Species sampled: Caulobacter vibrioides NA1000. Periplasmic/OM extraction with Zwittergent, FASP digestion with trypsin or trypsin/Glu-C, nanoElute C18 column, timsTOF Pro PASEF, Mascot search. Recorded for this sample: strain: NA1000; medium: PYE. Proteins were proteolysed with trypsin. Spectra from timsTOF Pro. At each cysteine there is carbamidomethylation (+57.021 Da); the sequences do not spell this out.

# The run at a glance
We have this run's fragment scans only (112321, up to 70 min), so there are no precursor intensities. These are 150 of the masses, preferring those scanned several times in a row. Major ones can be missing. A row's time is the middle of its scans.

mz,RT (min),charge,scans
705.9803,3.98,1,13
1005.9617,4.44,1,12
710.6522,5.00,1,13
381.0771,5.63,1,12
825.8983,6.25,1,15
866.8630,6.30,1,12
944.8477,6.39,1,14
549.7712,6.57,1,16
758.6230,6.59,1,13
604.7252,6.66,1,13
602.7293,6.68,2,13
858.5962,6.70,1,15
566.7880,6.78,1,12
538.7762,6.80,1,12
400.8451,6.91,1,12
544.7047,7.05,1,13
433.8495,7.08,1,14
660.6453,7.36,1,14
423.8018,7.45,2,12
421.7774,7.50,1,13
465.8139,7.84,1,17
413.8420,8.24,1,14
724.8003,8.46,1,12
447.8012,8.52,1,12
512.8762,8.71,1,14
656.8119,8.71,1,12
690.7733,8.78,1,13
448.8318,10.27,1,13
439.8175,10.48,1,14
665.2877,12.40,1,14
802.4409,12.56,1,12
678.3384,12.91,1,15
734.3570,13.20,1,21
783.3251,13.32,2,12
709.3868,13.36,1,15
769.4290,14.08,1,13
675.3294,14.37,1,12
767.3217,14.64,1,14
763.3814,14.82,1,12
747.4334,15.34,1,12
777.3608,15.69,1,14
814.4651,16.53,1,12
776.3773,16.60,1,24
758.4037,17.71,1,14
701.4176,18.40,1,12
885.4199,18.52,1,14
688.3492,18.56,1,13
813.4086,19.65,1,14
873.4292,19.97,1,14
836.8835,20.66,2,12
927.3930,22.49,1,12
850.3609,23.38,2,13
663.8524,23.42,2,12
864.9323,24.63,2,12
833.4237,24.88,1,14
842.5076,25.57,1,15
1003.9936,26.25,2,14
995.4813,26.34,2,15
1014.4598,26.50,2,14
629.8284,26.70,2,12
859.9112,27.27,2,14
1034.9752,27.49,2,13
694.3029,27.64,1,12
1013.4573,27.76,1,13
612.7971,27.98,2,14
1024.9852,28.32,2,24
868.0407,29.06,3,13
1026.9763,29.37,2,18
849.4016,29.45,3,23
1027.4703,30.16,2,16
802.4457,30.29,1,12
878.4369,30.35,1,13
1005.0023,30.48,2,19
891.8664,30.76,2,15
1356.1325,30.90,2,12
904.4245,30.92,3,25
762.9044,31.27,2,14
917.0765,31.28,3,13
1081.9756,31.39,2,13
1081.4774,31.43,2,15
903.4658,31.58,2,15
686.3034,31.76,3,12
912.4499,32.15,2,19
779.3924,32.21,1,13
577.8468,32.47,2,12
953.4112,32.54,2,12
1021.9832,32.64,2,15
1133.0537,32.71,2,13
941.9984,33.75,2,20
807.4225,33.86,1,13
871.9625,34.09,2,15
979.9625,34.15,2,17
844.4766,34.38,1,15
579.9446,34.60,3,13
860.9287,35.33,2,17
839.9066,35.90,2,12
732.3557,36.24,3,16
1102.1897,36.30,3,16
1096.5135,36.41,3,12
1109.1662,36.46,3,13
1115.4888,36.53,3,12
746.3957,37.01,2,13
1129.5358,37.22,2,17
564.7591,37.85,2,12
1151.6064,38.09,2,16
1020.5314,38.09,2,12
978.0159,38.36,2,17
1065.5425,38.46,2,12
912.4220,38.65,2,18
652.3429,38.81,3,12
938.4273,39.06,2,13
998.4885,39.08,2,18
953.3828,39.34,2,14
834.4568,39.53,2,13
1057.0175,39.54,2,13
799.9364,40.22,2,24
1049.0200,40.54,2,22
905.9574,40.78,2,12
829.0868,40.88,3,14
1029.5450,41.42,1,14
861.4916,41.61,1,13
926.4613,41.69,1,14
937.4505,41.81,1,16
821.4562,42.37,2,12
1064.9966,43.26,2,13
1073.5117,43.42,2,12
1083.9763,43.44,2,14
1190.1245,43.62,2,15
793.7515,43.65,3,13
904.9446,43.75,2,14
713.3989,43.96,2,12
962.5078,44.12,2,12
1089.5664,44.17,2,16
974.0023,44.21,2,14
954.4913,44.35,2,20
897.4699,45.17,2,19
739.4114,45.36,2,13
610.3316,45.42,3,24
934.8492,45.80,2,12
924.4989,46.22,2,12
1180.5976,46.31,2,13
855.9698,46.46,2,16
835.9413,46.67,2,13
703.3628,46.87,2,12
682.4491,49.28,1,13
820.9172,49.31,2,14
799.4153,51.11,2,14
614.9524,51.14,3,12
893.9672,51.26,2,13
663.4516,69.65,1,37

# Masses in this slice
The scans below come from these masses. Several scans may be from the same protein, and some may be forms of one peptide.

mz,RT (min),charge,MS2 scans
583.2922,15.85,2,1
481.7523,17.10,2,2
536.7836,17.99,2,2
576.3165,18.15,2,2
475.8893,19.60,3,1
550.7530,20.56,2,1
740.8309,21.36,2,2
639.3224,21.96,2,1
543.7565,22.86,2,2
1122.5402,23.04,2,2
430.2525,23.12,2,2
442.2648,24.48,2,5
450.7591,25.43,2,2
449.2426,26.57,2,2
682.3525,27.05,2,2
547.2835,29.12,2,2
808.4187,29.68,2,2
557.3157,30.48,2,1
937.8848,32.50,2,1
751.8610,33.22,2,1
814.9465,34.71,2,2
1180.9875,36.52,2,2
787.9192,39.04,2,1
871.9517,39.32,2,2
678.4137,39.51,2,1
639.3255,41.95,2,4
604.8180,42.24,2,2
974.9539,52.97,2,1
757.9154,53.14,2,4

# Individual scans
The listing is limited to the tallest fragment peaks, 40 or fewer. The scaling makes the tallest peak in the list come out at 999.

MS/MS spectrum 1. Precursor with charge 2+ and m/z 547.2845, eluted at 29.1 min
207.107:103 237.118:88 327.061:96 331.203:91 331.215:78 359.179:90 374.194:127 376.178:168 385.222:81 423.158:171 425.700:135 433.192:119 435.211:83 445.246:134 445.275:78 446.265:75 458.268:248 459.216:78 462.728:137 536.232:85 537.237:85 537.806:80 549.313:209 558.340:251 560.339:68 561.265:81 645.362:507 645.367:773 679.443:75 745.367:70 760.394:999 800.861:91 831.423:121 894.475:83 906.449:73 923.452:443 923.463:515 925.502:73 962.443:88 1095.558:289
What it could be:
1) GIYDSLNVGR, high
Fragment ions: {"y7": 760.394, "y6": 645.367, "y8": 923.463, "y5": 558.340, "y4": 445.246, "b5": 536.232, "y3": 331.215, "y8-NH3": 906.449}

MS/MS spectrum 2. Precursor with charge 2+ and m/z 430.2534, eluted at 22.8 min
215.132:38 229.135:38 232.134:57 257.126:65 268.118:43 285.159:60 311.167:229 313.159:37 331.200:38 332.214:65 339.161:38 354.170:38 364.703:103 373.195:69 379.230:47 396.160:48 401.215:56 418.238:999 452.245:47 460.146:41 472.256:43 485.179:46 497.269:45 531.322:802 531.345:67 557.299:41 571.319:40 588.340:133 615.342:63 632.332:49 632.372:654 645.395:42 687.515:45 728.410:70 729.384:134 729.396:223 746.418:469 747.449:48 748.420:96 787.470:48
What it could be:
1) LNTLDRK, high
Fragment ions: {"y3": 418.238, "y4": 531.322, "y5": 632.372, "y6": 746.418, "b3-H2O": 311.167, "y6-NH3": 729.384, "y6-H2O²⁺": 364.703, "y6-H2O": 728.410, "y5-NH3": 615.342, "y3-NH3": 401.215, "b5": 557.299}

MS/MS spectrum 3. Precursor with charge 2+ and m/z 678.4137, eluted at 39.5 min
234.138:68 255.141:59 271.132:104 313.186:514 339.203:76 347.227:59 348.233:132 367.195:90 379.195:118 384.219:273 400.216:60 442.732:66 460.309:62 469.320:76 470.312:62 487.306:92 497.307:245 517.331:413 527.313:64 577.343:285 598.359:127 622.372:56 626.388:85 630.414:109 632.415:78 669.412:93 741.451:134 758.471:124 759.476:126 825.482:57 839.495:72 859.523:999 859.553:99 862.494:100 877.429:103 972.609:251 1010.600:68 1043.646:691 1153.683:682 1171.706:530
What it could be:
1) IAQAITQIGLISK, high
Fragment ions: {"y8": 859.523, "y10": 1043.646, "y11-H2O": 1153.683, "y11": 1171.706, "b3": 313.186, "y5": 517.331, "y11-H2O²⁺": 577.343, "b4": 384.219, "y9": 972.609, "b5": 497.307, "y7-NH3": 741.451, "b6": 598.359, "y7": 758.471, "y6": 630.414, "parent-H2O²⁺": 669.412, "b4-NH3": 367.195, "b8": 839.495, "y4": 460.309, "internal-TQIG": 400.216, "y3": 347.227}

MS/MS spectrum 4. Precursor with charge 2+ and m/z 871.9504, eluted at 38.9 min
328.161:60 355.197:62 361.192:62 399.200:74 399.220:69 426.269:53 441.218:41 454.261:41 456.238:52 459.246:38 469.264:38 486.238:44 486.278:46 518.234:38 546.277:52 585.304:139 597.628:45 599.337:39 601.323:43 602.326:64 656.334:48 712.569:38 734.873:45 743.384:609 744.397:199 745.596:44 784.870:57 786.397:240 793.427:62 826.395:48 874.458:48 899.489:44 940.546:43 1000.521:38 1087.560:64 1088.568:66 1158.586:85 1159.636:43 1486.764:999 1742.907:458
What it could be:
1) TGVPVMASTLANDPIEK, high
Fragment ions: {"b8": 743.384, "y7": 786.397, "b6": 585.304, "y11": 1158.586, "y10 isotope": 1088.568, "y10": 1087.560, "b4": 355.197, "a5": 426.269, "b7": 656.334, "y14-NH3²⁺": 734.873, "internal-PVMAS": 486.238, "y8": 899.489, "y5": 601.323, "b5": 454.261, "y4-NH3": 469.264, "y9": 1000.521}

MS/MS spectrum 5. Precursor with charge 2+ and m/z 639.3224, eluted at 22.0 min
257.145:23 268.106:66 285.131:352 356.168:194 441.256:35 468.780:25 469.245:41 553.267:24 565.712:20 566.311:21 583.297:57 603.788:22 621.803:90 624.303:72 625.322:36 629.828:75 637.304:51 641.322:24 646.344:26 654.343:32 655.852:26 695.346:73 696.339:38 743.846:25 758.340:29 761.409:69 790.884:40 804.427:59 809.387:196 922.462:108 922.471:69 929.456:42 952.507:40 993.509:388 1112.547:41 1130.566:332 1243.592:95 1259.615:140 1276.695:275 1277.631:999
What it could be:
1) FHALNAAYNTR, high
Fragment ions: {"parent": 1277.631, "y9": 993.509, "b2": 285.131, "y10": 1130.566, "y7": 809.387, "b3": 356.168, "y6": 695.346, "y5": 624.303, "y8": 922.471, "b5": 583.297, "b6-NH3": 637.304, "y10-H2O": 1112.547, "b6": 654.343, "y4": 553.267}

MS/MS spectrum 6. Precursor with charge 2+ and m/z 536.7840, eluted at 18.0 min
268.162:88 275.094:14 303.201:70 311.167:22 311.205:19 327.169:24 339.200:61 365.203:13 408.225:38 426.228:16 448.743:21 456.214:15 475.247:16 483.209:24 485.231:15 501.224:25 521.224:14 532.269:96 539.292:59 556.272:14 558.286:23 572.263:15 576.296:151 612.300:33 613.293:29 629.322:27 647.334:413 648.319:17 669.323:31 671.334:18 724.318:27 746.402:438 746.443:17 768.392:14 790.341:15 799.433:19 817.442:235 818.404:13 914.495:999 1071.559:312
What it could be:
1) SAPAVATGDGVK, high
Fragment ions: {"y10": 914.495, "y8": 746.402, "y7": 647.334, "y9": 817.442, "y6": 576.296, "internal-PAV": 268.162, "y3": 303.201, "internal-APAV": 339.200, "b5-H2O": 408.225, "y7-H2O": 629.322, "b4": 327.169, "y6-H2O": 558.286, "y10-H2O²⁺": 448.743, "y9-H2O": 799.433, "y5": 475.247, "b5": 426.228}

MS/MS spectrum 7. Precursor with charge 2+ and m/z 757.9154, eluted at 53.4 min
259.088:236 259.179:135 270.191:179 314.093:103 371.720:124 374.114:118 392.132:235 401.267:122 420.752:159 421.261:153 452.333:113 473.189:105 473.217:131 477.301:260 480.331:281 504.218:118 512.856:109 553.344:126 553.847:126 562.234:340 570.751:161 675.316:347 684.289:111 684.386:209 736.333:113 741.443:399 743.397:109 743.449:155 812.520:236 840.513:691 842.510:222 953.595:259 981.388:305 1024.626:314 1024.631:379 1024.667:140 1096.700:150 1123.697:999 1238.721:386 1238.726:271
What it could be:
1) RLPIGFGVLAVDEE, high
Fragment ions: {"b11": 1123.697, "b8": 840.513, "b7": 741.443, "b10": 1024.631, "y6": 675.316, "y5": 562.234, "b4": 480.331, "b12": 1238.726, "b9²⁺": 477.301, "b9": 953.595, "y2-H2O": 259.088, "a8": 812.520, "y3": 392.132, "b13²⁺": 684.386, "b2": 270.191, "b8²⁺": 420.752, "b11-H2O²⁺": 553.344, "b11-NH3²⁺": 553.847, "y3-H2O": 374.114, "a4": 452.333, "y4-H2O": 473.189}

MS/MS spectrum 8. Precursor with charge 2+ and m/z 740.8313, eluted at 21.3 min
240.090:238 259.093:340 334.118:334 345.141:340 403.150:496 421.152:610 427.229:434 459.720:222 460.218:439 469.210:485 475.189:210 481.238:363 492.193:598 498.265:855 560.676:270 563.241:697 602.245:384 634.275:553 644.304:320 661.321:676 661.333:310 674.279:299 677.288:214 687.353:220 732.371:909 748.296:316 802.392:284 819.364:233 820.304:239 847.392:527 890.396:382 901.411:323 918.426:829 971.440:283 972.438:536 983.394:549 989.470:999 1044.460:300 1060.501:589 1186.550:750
What it could be:
1) AVQQAYADAAASGEE, high
Fragment ions: {"b10": 989.470, "b7": 732.371, "b5": 498.265, "b9": 918.426, "b13-H2O": 1186.550, "y6": 563.241, "y4": 421.152, "y5": 492.193, "b11": 1060.501, "y7": 634.275, "y10": 983.394, "b10-NH3": 972.438, "b8": 847.392, "y4-H2O": 403.150, "b4": 427.229, "b5-NH3": 481.238, "y2-H2O": 259.093, "internal-ASGE": 345.141, "y3": 334.118, "b9-NH3": 901.411, "b6-NH3": 644.304, "b6": 661.333, "b10-H2O": 971.440}

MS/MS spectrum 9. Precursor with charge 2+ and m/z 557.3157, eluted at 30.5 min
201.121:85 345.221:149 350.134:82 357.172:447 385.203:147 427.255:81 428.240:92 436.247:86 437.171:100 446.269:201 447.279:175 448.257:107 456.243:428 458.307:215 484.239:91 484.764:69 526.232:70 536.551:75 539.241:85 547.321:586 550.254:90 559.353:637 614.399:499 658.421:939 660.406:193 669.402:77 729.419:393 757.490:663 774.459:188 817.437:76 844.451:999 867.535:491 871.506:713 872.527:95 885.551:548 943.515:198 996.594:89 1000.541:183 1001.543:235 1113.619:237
What it could be:
1) LGVDDGVIVAR, high
Fragment ions: {"y8": 844.451, "y6": 614.399, "y7": 729.419, "parent": 1113.619, "y4": 458.307, "y9": 943.515, "y10": 1000.541, "y3": 345.221, "b4": 385.203, "b6-H2O": 539.241}

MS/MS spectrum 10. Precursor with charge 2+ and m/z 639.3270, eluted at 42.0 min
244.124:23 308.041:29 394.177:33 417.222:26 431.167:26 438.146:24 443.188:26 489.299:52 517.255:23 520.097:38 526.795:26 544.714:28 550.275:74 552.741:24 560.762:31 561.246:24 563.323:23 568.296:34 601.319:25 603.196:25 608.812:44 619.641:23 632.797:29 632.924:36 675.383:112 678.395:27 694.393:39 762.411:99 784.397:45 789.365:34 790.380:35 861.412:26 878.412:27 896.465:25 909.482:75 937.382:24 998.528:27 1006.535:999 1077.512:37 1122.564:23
What it could be:
1) AAEPFSWTLAGK, high
Fragment ions: {"y9": 1006.535, "y6": 675.383, "y7": 762.411, "y8": 909.482, "y5": 489.299, "b7": 789.365, "y10²⁺": 568.296}

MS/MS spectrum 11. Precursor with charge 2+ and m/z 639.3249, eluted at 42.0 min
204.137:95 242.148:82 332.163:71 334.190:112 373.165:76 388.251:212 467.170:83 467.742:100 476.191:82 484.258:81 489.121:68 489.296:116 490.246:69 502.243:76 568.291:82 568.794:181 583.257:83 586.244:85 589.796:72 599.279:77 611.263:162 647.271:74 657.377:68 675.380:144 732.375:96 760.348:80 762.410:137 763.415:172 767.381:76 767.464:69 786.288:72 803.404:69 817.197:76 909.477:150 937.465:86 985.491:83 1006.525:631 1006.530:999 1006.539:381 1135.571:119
The same precursor as scan 10 and at about the same time. The peaks in common include scan 10's y5, y6, y7, y8, y9 and y10²⁺.
What it could be:
1) AAEPFSWTLAGK, high
Fragment ions: {"y9": 1006.539, "y4": 388.251, "y8": 909.477, "y6": 675.380, "y7": 762.410, "y10": 1135.571, "y5": 489.296, "y2": 204.137, "internal-LAG": 242.148, "y10²⁺": 568.291, "y6-H2O": 657.377}

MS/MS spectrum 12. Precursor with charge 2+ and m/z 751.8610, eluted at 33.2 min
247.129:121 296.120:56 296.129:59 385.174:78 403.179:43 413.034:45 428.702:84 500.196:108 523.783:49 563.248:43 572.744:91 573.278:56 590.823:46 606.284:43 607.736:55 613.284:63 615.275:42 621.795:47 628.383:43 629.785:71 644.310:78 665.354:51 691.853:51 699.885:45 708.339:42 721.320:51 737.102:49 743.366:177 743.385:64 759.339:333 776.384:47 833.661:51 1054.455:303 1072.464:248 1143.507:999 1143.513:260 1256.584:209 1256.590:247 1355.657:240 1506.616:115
What it could be:
1) RMDGALDPSEAIVE, high
Fragment ions: {"b11": 1143.507, "b7": 759.339, "b10-H2O": 1054.455, "b10": 1072.464, "b12": 1256.590, "b13": 1355.657, "y2": 247.129, "b8²⁺": 428.702, "b6": 644.310, "b3": 403.179, "b11-H2O²⁺": 563.248}

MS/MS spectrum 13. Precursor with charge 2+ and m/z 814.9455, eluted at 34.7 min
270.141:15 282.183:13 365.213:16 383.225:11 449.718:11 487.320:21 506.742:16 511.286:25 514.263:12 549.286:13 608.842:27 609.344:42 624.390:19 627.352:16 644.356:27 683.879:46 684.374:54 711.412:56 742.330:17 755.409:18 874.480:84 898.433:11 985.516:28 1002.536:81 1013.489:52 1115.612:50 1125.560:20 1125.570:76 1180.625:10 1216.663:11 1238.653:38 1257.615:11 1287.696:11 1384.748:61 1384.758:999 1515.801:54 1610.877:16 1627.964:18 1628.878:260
What it could be: none found

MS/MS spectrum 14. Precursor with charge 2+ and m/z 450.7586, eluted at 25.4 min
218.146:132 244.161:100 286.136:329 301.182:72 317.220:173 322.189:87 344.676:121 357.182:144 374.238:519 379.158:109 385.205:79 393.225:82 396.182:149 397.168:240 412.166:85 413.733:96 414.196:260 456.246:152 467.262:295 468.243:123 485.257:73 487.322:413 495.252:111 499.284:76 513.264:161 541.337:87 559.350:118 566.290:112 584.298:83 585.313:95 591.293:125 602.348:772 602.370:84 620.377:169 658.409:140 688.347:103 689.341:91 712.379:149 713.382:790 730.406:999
What it could be:
1) GLQDLGVAK, high
Fragment ions: {"y7": 730.406, "y7-NH3": 713.382, "y6": 602.348, "y4": 374.238, "y5": 487.322, "internal-DLG": 286.136, "b4": 414.196, "b4-NH3": 397.168, "y3": 317.220, "b4-H2O": 396.182, "y2": 218.146, "b6-H2O": 566.290, "y8-NH3²⁺": 413.733, "b6": 584.298, "internal-DLGV": 385.205}

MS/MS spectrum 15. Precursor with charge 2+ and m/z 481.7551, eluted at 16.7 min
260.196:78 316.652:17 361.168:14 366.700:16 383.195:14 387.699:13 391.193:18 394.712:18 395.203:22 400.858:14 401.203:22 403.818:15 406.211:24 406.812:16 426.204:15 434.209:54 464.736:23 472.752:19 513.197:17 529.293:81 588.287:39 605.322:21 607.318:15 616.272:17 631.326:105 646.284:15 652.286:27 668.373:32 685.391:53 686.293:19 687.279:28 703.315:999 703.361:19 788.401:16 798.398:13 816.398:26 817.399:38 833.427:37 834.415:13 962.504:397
What it could be:
1) GGYRPGDLK, high
Fragment ions: {"b7": 703.315, "parent": 962.504, "y5": 529.293, "y2": 260.196, "b4": 434.209, "y6": 685.391, "b6": 588.287, "y6-NH3": 668.373, "b8": 816.398, "parent-H2O²⁺": 472.752, "b7-NH3": 686.293, "a8": 788.401, "b8-H2O": 798.398}

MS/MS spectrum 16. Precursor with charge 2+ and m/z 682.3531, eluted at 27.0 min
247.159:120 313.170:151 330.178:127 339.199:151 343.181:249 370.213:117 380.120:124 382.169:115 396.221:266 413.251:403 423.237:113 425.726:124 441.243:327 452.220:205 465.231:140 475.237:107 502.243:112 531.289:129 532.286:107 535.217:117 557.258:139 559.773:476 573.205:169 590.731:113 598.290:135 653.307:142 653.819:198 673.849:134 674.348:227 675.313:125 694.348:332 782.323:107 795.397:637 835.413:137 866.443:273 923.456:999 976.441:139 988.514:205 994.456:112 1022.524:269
What it could be:
1) AGVNVGATYADAVR, fairly high
Fragment ions: {"y9": 923.456, "y7": 795.397, "y11-H2O²⁺": 559.773, "a5": 413.251, "y6": 694.348, "b5": 441.243, "y8": 866.443, "y10": 1022.524, "parent-NH3²⁺": 673.849, "y5": 531.289, "b5-H2O": 423.237}

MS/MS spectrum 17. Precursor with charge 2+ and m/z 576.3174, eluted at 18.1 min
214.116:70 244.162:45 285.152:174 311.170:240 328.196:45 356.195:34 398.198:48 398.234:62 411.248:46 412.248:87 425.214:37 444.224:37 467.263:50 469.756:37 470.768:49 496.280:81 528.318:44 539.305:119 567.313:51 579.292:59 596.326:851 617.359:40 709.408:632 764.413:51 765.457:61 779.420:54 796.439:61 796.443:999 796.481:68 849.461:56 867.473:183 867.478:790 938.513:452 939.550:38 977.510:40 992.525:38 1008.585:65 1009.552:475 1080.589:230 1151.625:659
What it could be:
1) AAAAASLGQVHR, high
Fragment ions: {"y7": 796.443, "y5": 596.326, "y8": 867.478, "parent": 1151.625, "y6": 709.408, "y10": 1009.552, "y9": 938.513, "y11": 1080.589, "b4": 285.152, "y4": 539.305, "y10-H2O²⁺": 496.280, "b3": 214.116, "y5-NH3": 579.292, "y8-H2O": 849.461, "y7-NH3": 779.420, "parent-H2O²⁺": 567.313, "y3": 411.248, "a5": 328.196, "b11": 977.510, "y10-NH3": 992.525, "b6-H2O": 425.214, "y9²⁺": 469.756, "b5": 356.195}

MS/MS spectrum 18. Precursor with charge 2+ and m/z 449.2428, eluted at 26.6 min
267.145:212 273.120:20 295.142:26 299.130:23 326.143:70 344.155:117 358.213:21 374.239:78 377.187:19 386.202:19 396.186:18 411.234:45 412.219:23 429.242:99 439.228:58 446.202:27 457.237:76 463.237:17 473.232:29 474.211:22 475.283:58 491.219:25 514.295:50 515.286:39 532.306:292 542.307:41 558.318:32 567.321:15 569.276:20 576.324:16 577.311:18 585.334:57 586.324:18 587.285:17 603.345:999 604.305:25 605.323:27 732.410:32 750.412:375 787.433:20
What it could be:
1) FFAGTNIK, high
Fragment ions: {"y6": 603.345, "y7": 750.412, "y5": 532.306, "a2": 267.145, "internal-AGTN": 344.155, "y3": 374.239, "y4": 475.283, "y6-H2O": 585.334, "y5-H2O": 514.295, "y5-NH3": 515.286, "b2": 295.142, "internal-GTN": 273.120, "internal-GTNI": 386.202, "y6-NH3": 586.324}

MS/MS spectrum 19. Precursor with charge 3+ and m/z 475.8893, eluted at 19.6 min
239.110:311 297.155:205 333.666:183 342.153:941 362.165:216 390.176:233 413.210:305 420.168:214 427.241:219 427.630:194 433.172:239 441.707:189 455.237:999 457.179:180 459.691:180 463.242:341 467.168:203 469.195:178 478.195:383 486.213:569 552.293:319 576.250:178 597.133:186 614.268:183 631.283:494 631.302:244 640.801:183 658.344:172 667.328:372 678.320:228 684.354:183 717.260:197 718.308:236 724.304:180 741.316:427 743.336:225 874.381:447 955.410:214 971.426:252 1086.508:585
What it could be:
1) FGHLPDQSMHEK, high
Fragment ions: {"b4": 455.237, "b3": 342.153, "y8²⁺": 486.213, "y5": 631.283, "y7": 874.381, "y6-H2O": 741.316, "b6": 667.328, "b5": 552.293, "y3": 413.210, "y8": 971.426, "a4": 427.241, "b8²⁺": 441.707, "y5-NH3": 614.268}

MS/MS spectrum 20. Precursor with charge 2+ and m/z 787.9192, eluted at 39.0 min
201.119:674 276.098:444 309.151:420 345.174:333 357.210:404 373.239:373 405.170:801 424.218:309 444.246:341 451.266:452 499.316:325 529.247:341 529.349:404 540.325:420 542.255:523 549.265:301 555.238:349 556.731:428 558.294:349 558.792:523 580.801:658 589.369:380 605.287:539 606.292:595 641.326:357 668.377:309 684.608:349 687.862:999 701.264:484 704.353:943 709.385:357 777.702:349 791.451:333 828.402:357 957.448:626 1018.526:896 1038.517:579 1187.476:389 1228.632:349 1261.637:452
What it could be:
1) TVLSGVSAGVVSLDDR, medium
Fragment ions: {"y14²⁺": 687.862, "y6": 704.353, "y10": 1018.526, "y3": 405.170, "y5": 605.287, "y13": 1261.637, "internal-VLSG": 357.210}

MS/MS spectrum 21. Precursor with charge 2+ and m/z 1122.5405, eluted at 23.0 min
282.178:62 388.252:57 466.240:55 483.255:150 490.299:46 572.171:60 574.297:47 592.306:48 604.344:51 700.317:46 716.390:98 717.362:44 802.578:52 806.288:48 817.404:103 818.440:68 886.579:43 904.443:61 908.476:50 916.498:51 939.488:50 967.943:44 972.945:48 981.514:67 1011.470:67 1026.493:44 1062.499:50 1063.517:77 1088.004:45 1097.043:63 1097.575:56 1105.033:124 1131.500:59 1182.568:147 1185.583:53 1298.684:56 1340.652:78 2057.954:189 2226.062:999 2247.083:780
What it could be:
1) VSLNSTNTSSASNYTNGGTIQK, fairly high
Fragment ions: {"y20": 2057.954, "b5-H2O": 483.255, "y11": 1182.568, "b8": 817.404, "y13": 1340.652, "y8": 818.440, "y9": 981.514, "b3-H2O": 282.178, "b9": 904.443, "y3": 388.252, "b11": 1062.499, "y19²⁺": 972.945}

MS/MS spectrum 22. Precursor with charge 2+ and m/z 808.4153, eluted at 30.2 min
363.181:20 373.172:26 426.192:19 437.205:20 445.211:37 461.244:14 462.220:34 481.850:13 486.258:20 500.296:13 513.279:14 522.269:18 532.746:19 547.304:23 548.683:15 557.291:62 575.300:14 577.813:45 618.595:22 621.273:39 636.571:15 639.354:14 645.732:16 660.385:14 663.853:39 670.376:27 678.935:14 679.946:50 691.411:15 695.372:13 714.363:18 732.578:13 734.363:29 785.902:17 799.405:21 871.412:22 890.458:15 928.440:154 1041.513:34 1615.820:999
What it could be:
1) STTTALIGHLCASAGR, high
Fragment ions: {"parent": 1615.820, "y9": 928.440, "b6-H2O": 557.291, "y11²⁺": 577.813, "y13²⁺": 663.853, "y6": 621.273, "b5": 462.220, "y10": 1041.513, "y7": 734.363, "b7-H2O": 670.376, "b4-H2O": 373.172, "a6": 547.304, "y8": 871.412, "parent-H2O²⁺": 799.405, "y14²⁺": 714.363, "b6": 575.300, "y5": 461.244}

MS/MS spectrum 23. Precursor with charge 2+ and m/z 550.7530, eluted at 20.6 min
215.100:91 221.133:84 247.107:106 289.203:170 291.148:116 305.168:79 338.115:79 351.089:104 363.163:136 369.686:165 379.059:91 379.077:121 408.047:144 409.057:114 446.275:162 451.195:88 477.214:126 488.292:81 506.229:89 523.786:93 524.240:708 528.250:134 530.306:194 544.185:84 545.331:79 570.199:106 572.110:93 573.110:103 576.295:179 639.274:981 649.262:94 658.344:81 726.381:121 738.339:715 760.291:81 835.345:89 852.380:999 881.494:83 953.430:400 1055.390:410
What it could be:
1) FTNVDGYER, high
Fragment ions: {"y7": 852.380, "y5": 639.274, "y6": 738.339, "y4": 524.240, "y8": 953.430, "b3": 363.163, "y8²⁺": 477.214, "internal-VD": 215.100, "y4-H2O": 506.229, "y7-NH3": 835.345}

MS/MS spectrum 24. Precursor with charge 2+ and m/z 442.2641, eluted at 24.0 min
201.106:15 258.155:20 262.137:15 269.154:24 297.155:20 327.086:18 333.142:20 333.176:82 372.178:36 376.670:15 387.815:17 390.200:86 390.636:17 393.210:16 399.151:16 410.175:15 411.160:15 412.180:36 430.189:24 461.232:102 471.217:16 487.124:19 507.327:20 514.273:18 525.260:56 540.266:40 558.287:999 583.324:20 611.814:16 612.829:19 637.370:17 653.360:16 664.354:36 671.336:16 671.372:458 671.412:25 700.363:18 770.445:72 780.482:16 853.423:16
What it could be:
1) IVIPAGADK, high
Fragment ions: {"y6": 558.287, "y7": 671.372, "y5": 461.232, "y4": 390.200, "y3": 333.176, "y8": 770.445, "internal-PAGAD": 412.180, "internal-PAGA": 297.155, "y7-H2O": 653.360, "y2": 262.137}

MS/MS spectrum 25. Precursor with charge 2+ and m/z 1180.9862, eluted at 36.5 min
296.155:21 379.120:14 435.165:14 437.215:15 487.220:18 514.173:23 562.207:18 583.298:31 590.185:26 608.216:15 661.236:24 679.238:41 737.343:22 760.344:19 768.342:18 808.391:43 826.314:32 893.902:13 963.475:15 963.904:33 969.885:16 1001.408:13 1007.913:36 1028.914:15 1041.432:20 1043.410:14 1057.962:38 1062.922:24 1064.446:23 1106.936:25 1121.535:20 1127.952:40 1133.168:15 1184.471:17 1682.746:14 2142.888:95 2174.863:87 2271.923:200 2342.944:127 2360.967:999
What it could be:
1) SVANDLHAPGDDDDLFEDSEEA, fairly high
Fragment ions: {"parent": 2360.967, "b21": 2271.923, "b20": 2142.888, "y20": 2174.863, "b8": 808.391, "y6": 679.238, "b21-NH3²⁺": 1127.952, "b18²⁺": 963.904, "y7": 826.314, "y6-H2O": 661.236, "b20-H2O²⁺": 1062.922, "b7": 737.343, "b5": 487.220, "b15²⁺": 768.342, "internal-DLHA": 437.215, "y19-H2O²⁺": 1043.410, "y4": 435.165, "b16": 1682.746}

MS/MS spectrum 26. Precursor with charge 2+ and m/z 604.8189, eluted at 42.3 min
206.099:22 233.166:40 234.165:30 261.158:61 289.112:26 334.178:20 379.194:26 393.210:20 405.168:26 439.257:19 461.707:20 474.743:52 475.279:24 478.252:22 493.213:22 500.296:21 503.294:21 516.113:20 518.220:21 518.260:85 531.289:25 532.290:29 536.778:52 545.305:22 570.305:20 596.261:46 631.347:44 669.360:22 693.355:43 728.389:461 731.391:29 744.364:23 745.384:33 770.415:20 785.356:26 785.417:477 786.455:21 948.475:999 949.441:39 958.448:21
What it could be:
1) FIYGPLLDDR, high
Fragment ions: {"y8": 948.475, "y7": 785.417, "y6": 728.389, "y4": 518.260, "b2": 261.158, "y8²⁺": 474.743, "y5": 631.347, "a2": 233.166, "y3": 405.168, "y9²⁺": 531.289, "b7-H2O": 786.455, "internal-IYG": 334.178, "y7²⁺": 393.210, "internal-PLLD": 439.257}

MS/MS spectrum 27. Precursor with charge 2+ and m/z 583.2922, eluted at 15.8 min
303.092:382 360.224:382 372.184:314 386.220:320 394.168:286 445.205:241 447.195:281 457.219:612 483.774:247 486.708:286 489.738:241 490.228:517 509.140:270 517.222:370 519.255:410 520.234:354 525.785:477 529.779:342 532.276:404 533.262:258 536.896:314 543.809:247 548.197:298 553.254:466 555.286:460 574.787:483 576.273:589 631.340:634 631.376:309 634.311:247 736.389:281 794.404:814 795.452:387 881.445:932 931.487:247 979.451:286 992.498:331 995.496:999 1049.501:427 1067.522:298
What it could be:
1) VANSYVEQQK, high
Fragment ions: {"y8": 995.496, "y7": 881.445, "y6": 794.404, "y5": 631.340, "parent-NH3²⁺": 574.787, "y9-NH3": 1049.501, "y4": 532.276, "b4": 372.184, "b6": 634.311, "y8-NH3²⁺": 489.738}

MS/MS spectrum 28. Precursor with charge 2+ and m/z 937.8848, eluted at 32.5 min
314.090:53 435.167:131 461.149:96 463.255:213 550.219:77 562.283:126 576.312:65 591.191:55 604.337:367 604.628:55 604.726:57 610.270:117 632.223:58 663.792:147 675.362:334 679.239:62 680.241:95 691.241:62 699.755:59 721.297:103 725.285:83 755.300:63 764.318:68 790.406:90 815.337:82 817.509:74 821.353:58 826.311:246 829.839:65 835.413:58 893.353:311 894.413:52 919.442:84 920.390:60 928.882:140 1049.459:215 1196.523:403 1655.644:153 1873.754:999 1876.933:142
Against scan 25, the neutral mass is about 486.20 Da lighter. The peaks in common include that scan's y4, y6 and y7. Moved by the same mass: scan 25's b16 to 1196.523 (b11 here).
What it could be:
1) LHAPGDDDDLFEDSEEA, fairly high
Fragment ions: {"b11": 1196.523, "b16²⁺": 893.353, "y7": 826.311, "b10": 1049.459, "parent-H2O²⁺": 928.882, "y4": 435.167, "internal-EDSE": 461.149, "b14²⁺": 764.318, "b14-H2O²⁺": 755.300, "y6": 679.239, "b8": 821.353}

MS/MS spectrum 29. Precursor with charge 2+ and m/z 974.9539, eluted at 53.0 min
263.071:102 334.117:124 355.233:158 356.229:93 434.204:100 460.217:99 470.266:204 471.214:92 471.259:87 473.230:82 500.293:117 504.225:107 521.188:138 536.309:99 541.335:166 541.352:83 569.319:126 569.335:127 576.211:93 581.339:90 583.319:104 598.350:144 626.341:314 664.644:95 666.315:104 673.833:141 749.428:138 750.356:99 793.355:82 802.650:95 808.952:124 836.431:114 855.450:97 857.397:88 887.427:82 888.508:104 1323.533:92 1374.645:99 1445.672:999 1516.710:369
What it could be:
1) ALGLDVGPMSGFDNAAVDAE, fairly high
Fragment ions: {"b15": 1445.672, "b16": 1516.710, "b7": 626.341, "b5": 470.266, "a6": 541.335, "b4": 355.233, "b6": 569.335, "b9-H2O": 836.431, "y5": 504.225, "b14": 1374.645, "y13": 1323.533}

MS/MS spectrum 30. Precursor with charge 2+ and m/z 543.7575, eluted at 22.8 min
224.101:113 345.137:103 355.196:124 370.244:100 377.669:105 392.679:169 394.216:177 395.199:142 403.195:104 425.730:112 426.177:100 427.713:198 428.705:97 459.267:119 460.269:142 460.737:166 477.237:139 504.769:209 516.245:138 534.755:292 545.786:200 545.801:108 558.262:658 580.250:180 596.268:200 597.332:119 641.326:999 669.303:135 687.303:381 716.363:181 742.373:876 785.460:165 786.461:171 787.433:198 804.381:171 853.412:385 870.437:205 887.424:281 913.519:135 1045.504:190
What it could be:
1) DTQTPFYSK, fairly high
Fragment ions: {"y5": 641.326, "y6": 742.373, "y7-NH3": 853.412, "parent-H2O²⁺": 534.755, "y7": 870.437, "y8-H2O²⁺": 477.237, "b3": 345.137}

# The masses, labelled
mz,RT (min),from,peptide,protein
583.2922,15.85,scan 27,VANSYVEQQK,ntrY
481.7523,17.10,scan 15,GGYRPGDLK,Outer membrane protein (A0A0H3CCM9)
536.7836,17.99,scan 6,SAPAVATGDGVK,Outer membrane protein (A0A0H3CCM9)
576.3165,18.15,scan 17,AAAAASLGQVHR,Oligoendopeptidase F (A0A258D7Q3)
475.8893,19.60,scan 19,FGHLPDQSMHEK,Isocitrate lyase (A0A0H3C983)
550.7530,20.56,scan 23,FTNVDGYER,cpaL
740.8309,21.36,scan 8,AVQQAYADAAASGEE,murD
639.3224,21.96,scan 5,FHALNAAYNTR,2-oxo-4-hydroxy-4-carboxy-5-ureidoimidazoline decarboxylase (A0A0H3CCU1)
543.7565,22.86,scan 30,DTQTPFYSK,cpaL
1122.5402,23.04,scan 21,VSLNSTNTSSASNYTNGGTIQK,cpaL
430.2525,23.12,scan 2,LNTLDRK,2-oxo-4-hydroxy-4-carboxy-5-ureidoimidazoline decarboxylase (A0A0H3CCU1)
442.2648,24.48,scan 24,IVIPAGADK,nuoH
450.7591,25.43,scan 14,GLQDLGVAK,ribH2
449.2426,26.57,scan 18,FFAGTNIK,CCNA_00059
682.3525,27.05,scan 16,AGVNVGATYADAVR,cpaL
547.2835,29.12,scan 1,GIYDSLNVGR,Purine nucleoside phosphorylase (A0A0H3C4W1)
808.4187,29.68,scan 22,STTTALIGHLCASAGR,murD
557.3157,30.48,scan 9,LGVDDGVIVAR,Isocitrate lyase (A0A0H3C983)
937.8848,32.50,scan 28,LHAPGDDDDLFEDSEEA,Uncharacterized protein (A0A0H3CD23)
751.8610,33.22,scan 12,RMDGALDPSEAIVE,Oligoendopeptidase F (A0A258D7Q3)
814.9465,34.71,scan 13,unassigned,-
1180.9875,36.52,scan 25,SVANDLHAPGDDDDLFEDSEEA,Uncharacterized protein (A0A0H3CD23)
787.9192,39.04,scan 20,TVLSGVSAGVVSLDDR (uncertain),"ntrY, if the peptide is right"
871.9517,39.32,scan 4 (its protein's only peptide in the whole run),TGVPVMASTLANDPIEK,Lactate 2-monooxygenase (A0A0H3C9F1) (rests on one peptide)
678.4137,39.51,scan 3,IAQAITQIGLISK,2-oxo-4-hydroxy-4-carboxy-5-ureidoimidazoline decarboxylase (A0A0H3CCU1)
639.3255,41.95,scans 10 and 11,AAEPFSWTLAGK,murD
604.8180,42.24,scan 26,FIYGPLLDDR,Oligoendopeptidase F (A0A258D7Q3)
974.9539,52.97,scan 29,ALGLDVGPMSGFDNAAVDAE,CCNA_00059
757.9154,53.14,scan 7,RLPIGFGVLAVDEE,ribH2

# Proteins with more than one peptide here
- Scans 2, 3 and 5: 3 peptides of 2-oxo-4-hydroxy-4-carboxy-5-ureidoimidazoline decarboxylase (CCNA_02689, A0A0H3CCU1). These scans cover residues 12-18, 110-120 and 153-165 of its 174 residues.
- Scans 6 and 15: 2 peptides of Outer membrane protein (CCNA_03609, A0A0H3CCM9). These scans cover residues 85-93 and 377-388 of its 401 residues.
- Scans 7 and 14: 2 peptides of 6,7-dimethyl-8-ribityllumazine synthase 2 (ribH2, Q9A8J4). These scans cover residues 95-117 of its 154 residues.
- Scans 8, 10, 11 and 22: 3 peptides of UDP-N-acetylmuramoylalanine--D-glutamate ligase (murD, B8H096). These scans cover residues 128-143, 392-403 and 415-429 of its 471 residues.
- Scans 9 and 19: 2 peptides of Isocitrate lyase (CCNA_01841, A0A0H3C983). These scans cover residues 114-125 and 252-262 of its 539 residues.
- Scans 12, 17 and 26: 3 peptides of Oligoendopeptidase F (B7Z12_08265, A0A258D7Q3). These scans cover residues 636-647, 685-698 and 865-874 of its 964 residues.
- Scans 16, 21, 23 and 30: 4 peptides of TadG/vWA-family protein CpaL (cpaL, A0A0H3C404). These scans cover residues 188-196, 204-217, 288-309 and 392-400 of its 626 residues.
- Scans 18 and 29: 2 peptides of Putative NADH dehydrogenase/NAD(P)H nitroreductase CCNA_00059 (CCNA_00059, B8GXF0). These scans cover residues 137-164 of its 195 residues.
- Scans 25 and 28: 2 peptides of Uncharacterized protein (CCNA_03357, A0A0H3CD23). These scans cover residues 106-127 of its 127 residues.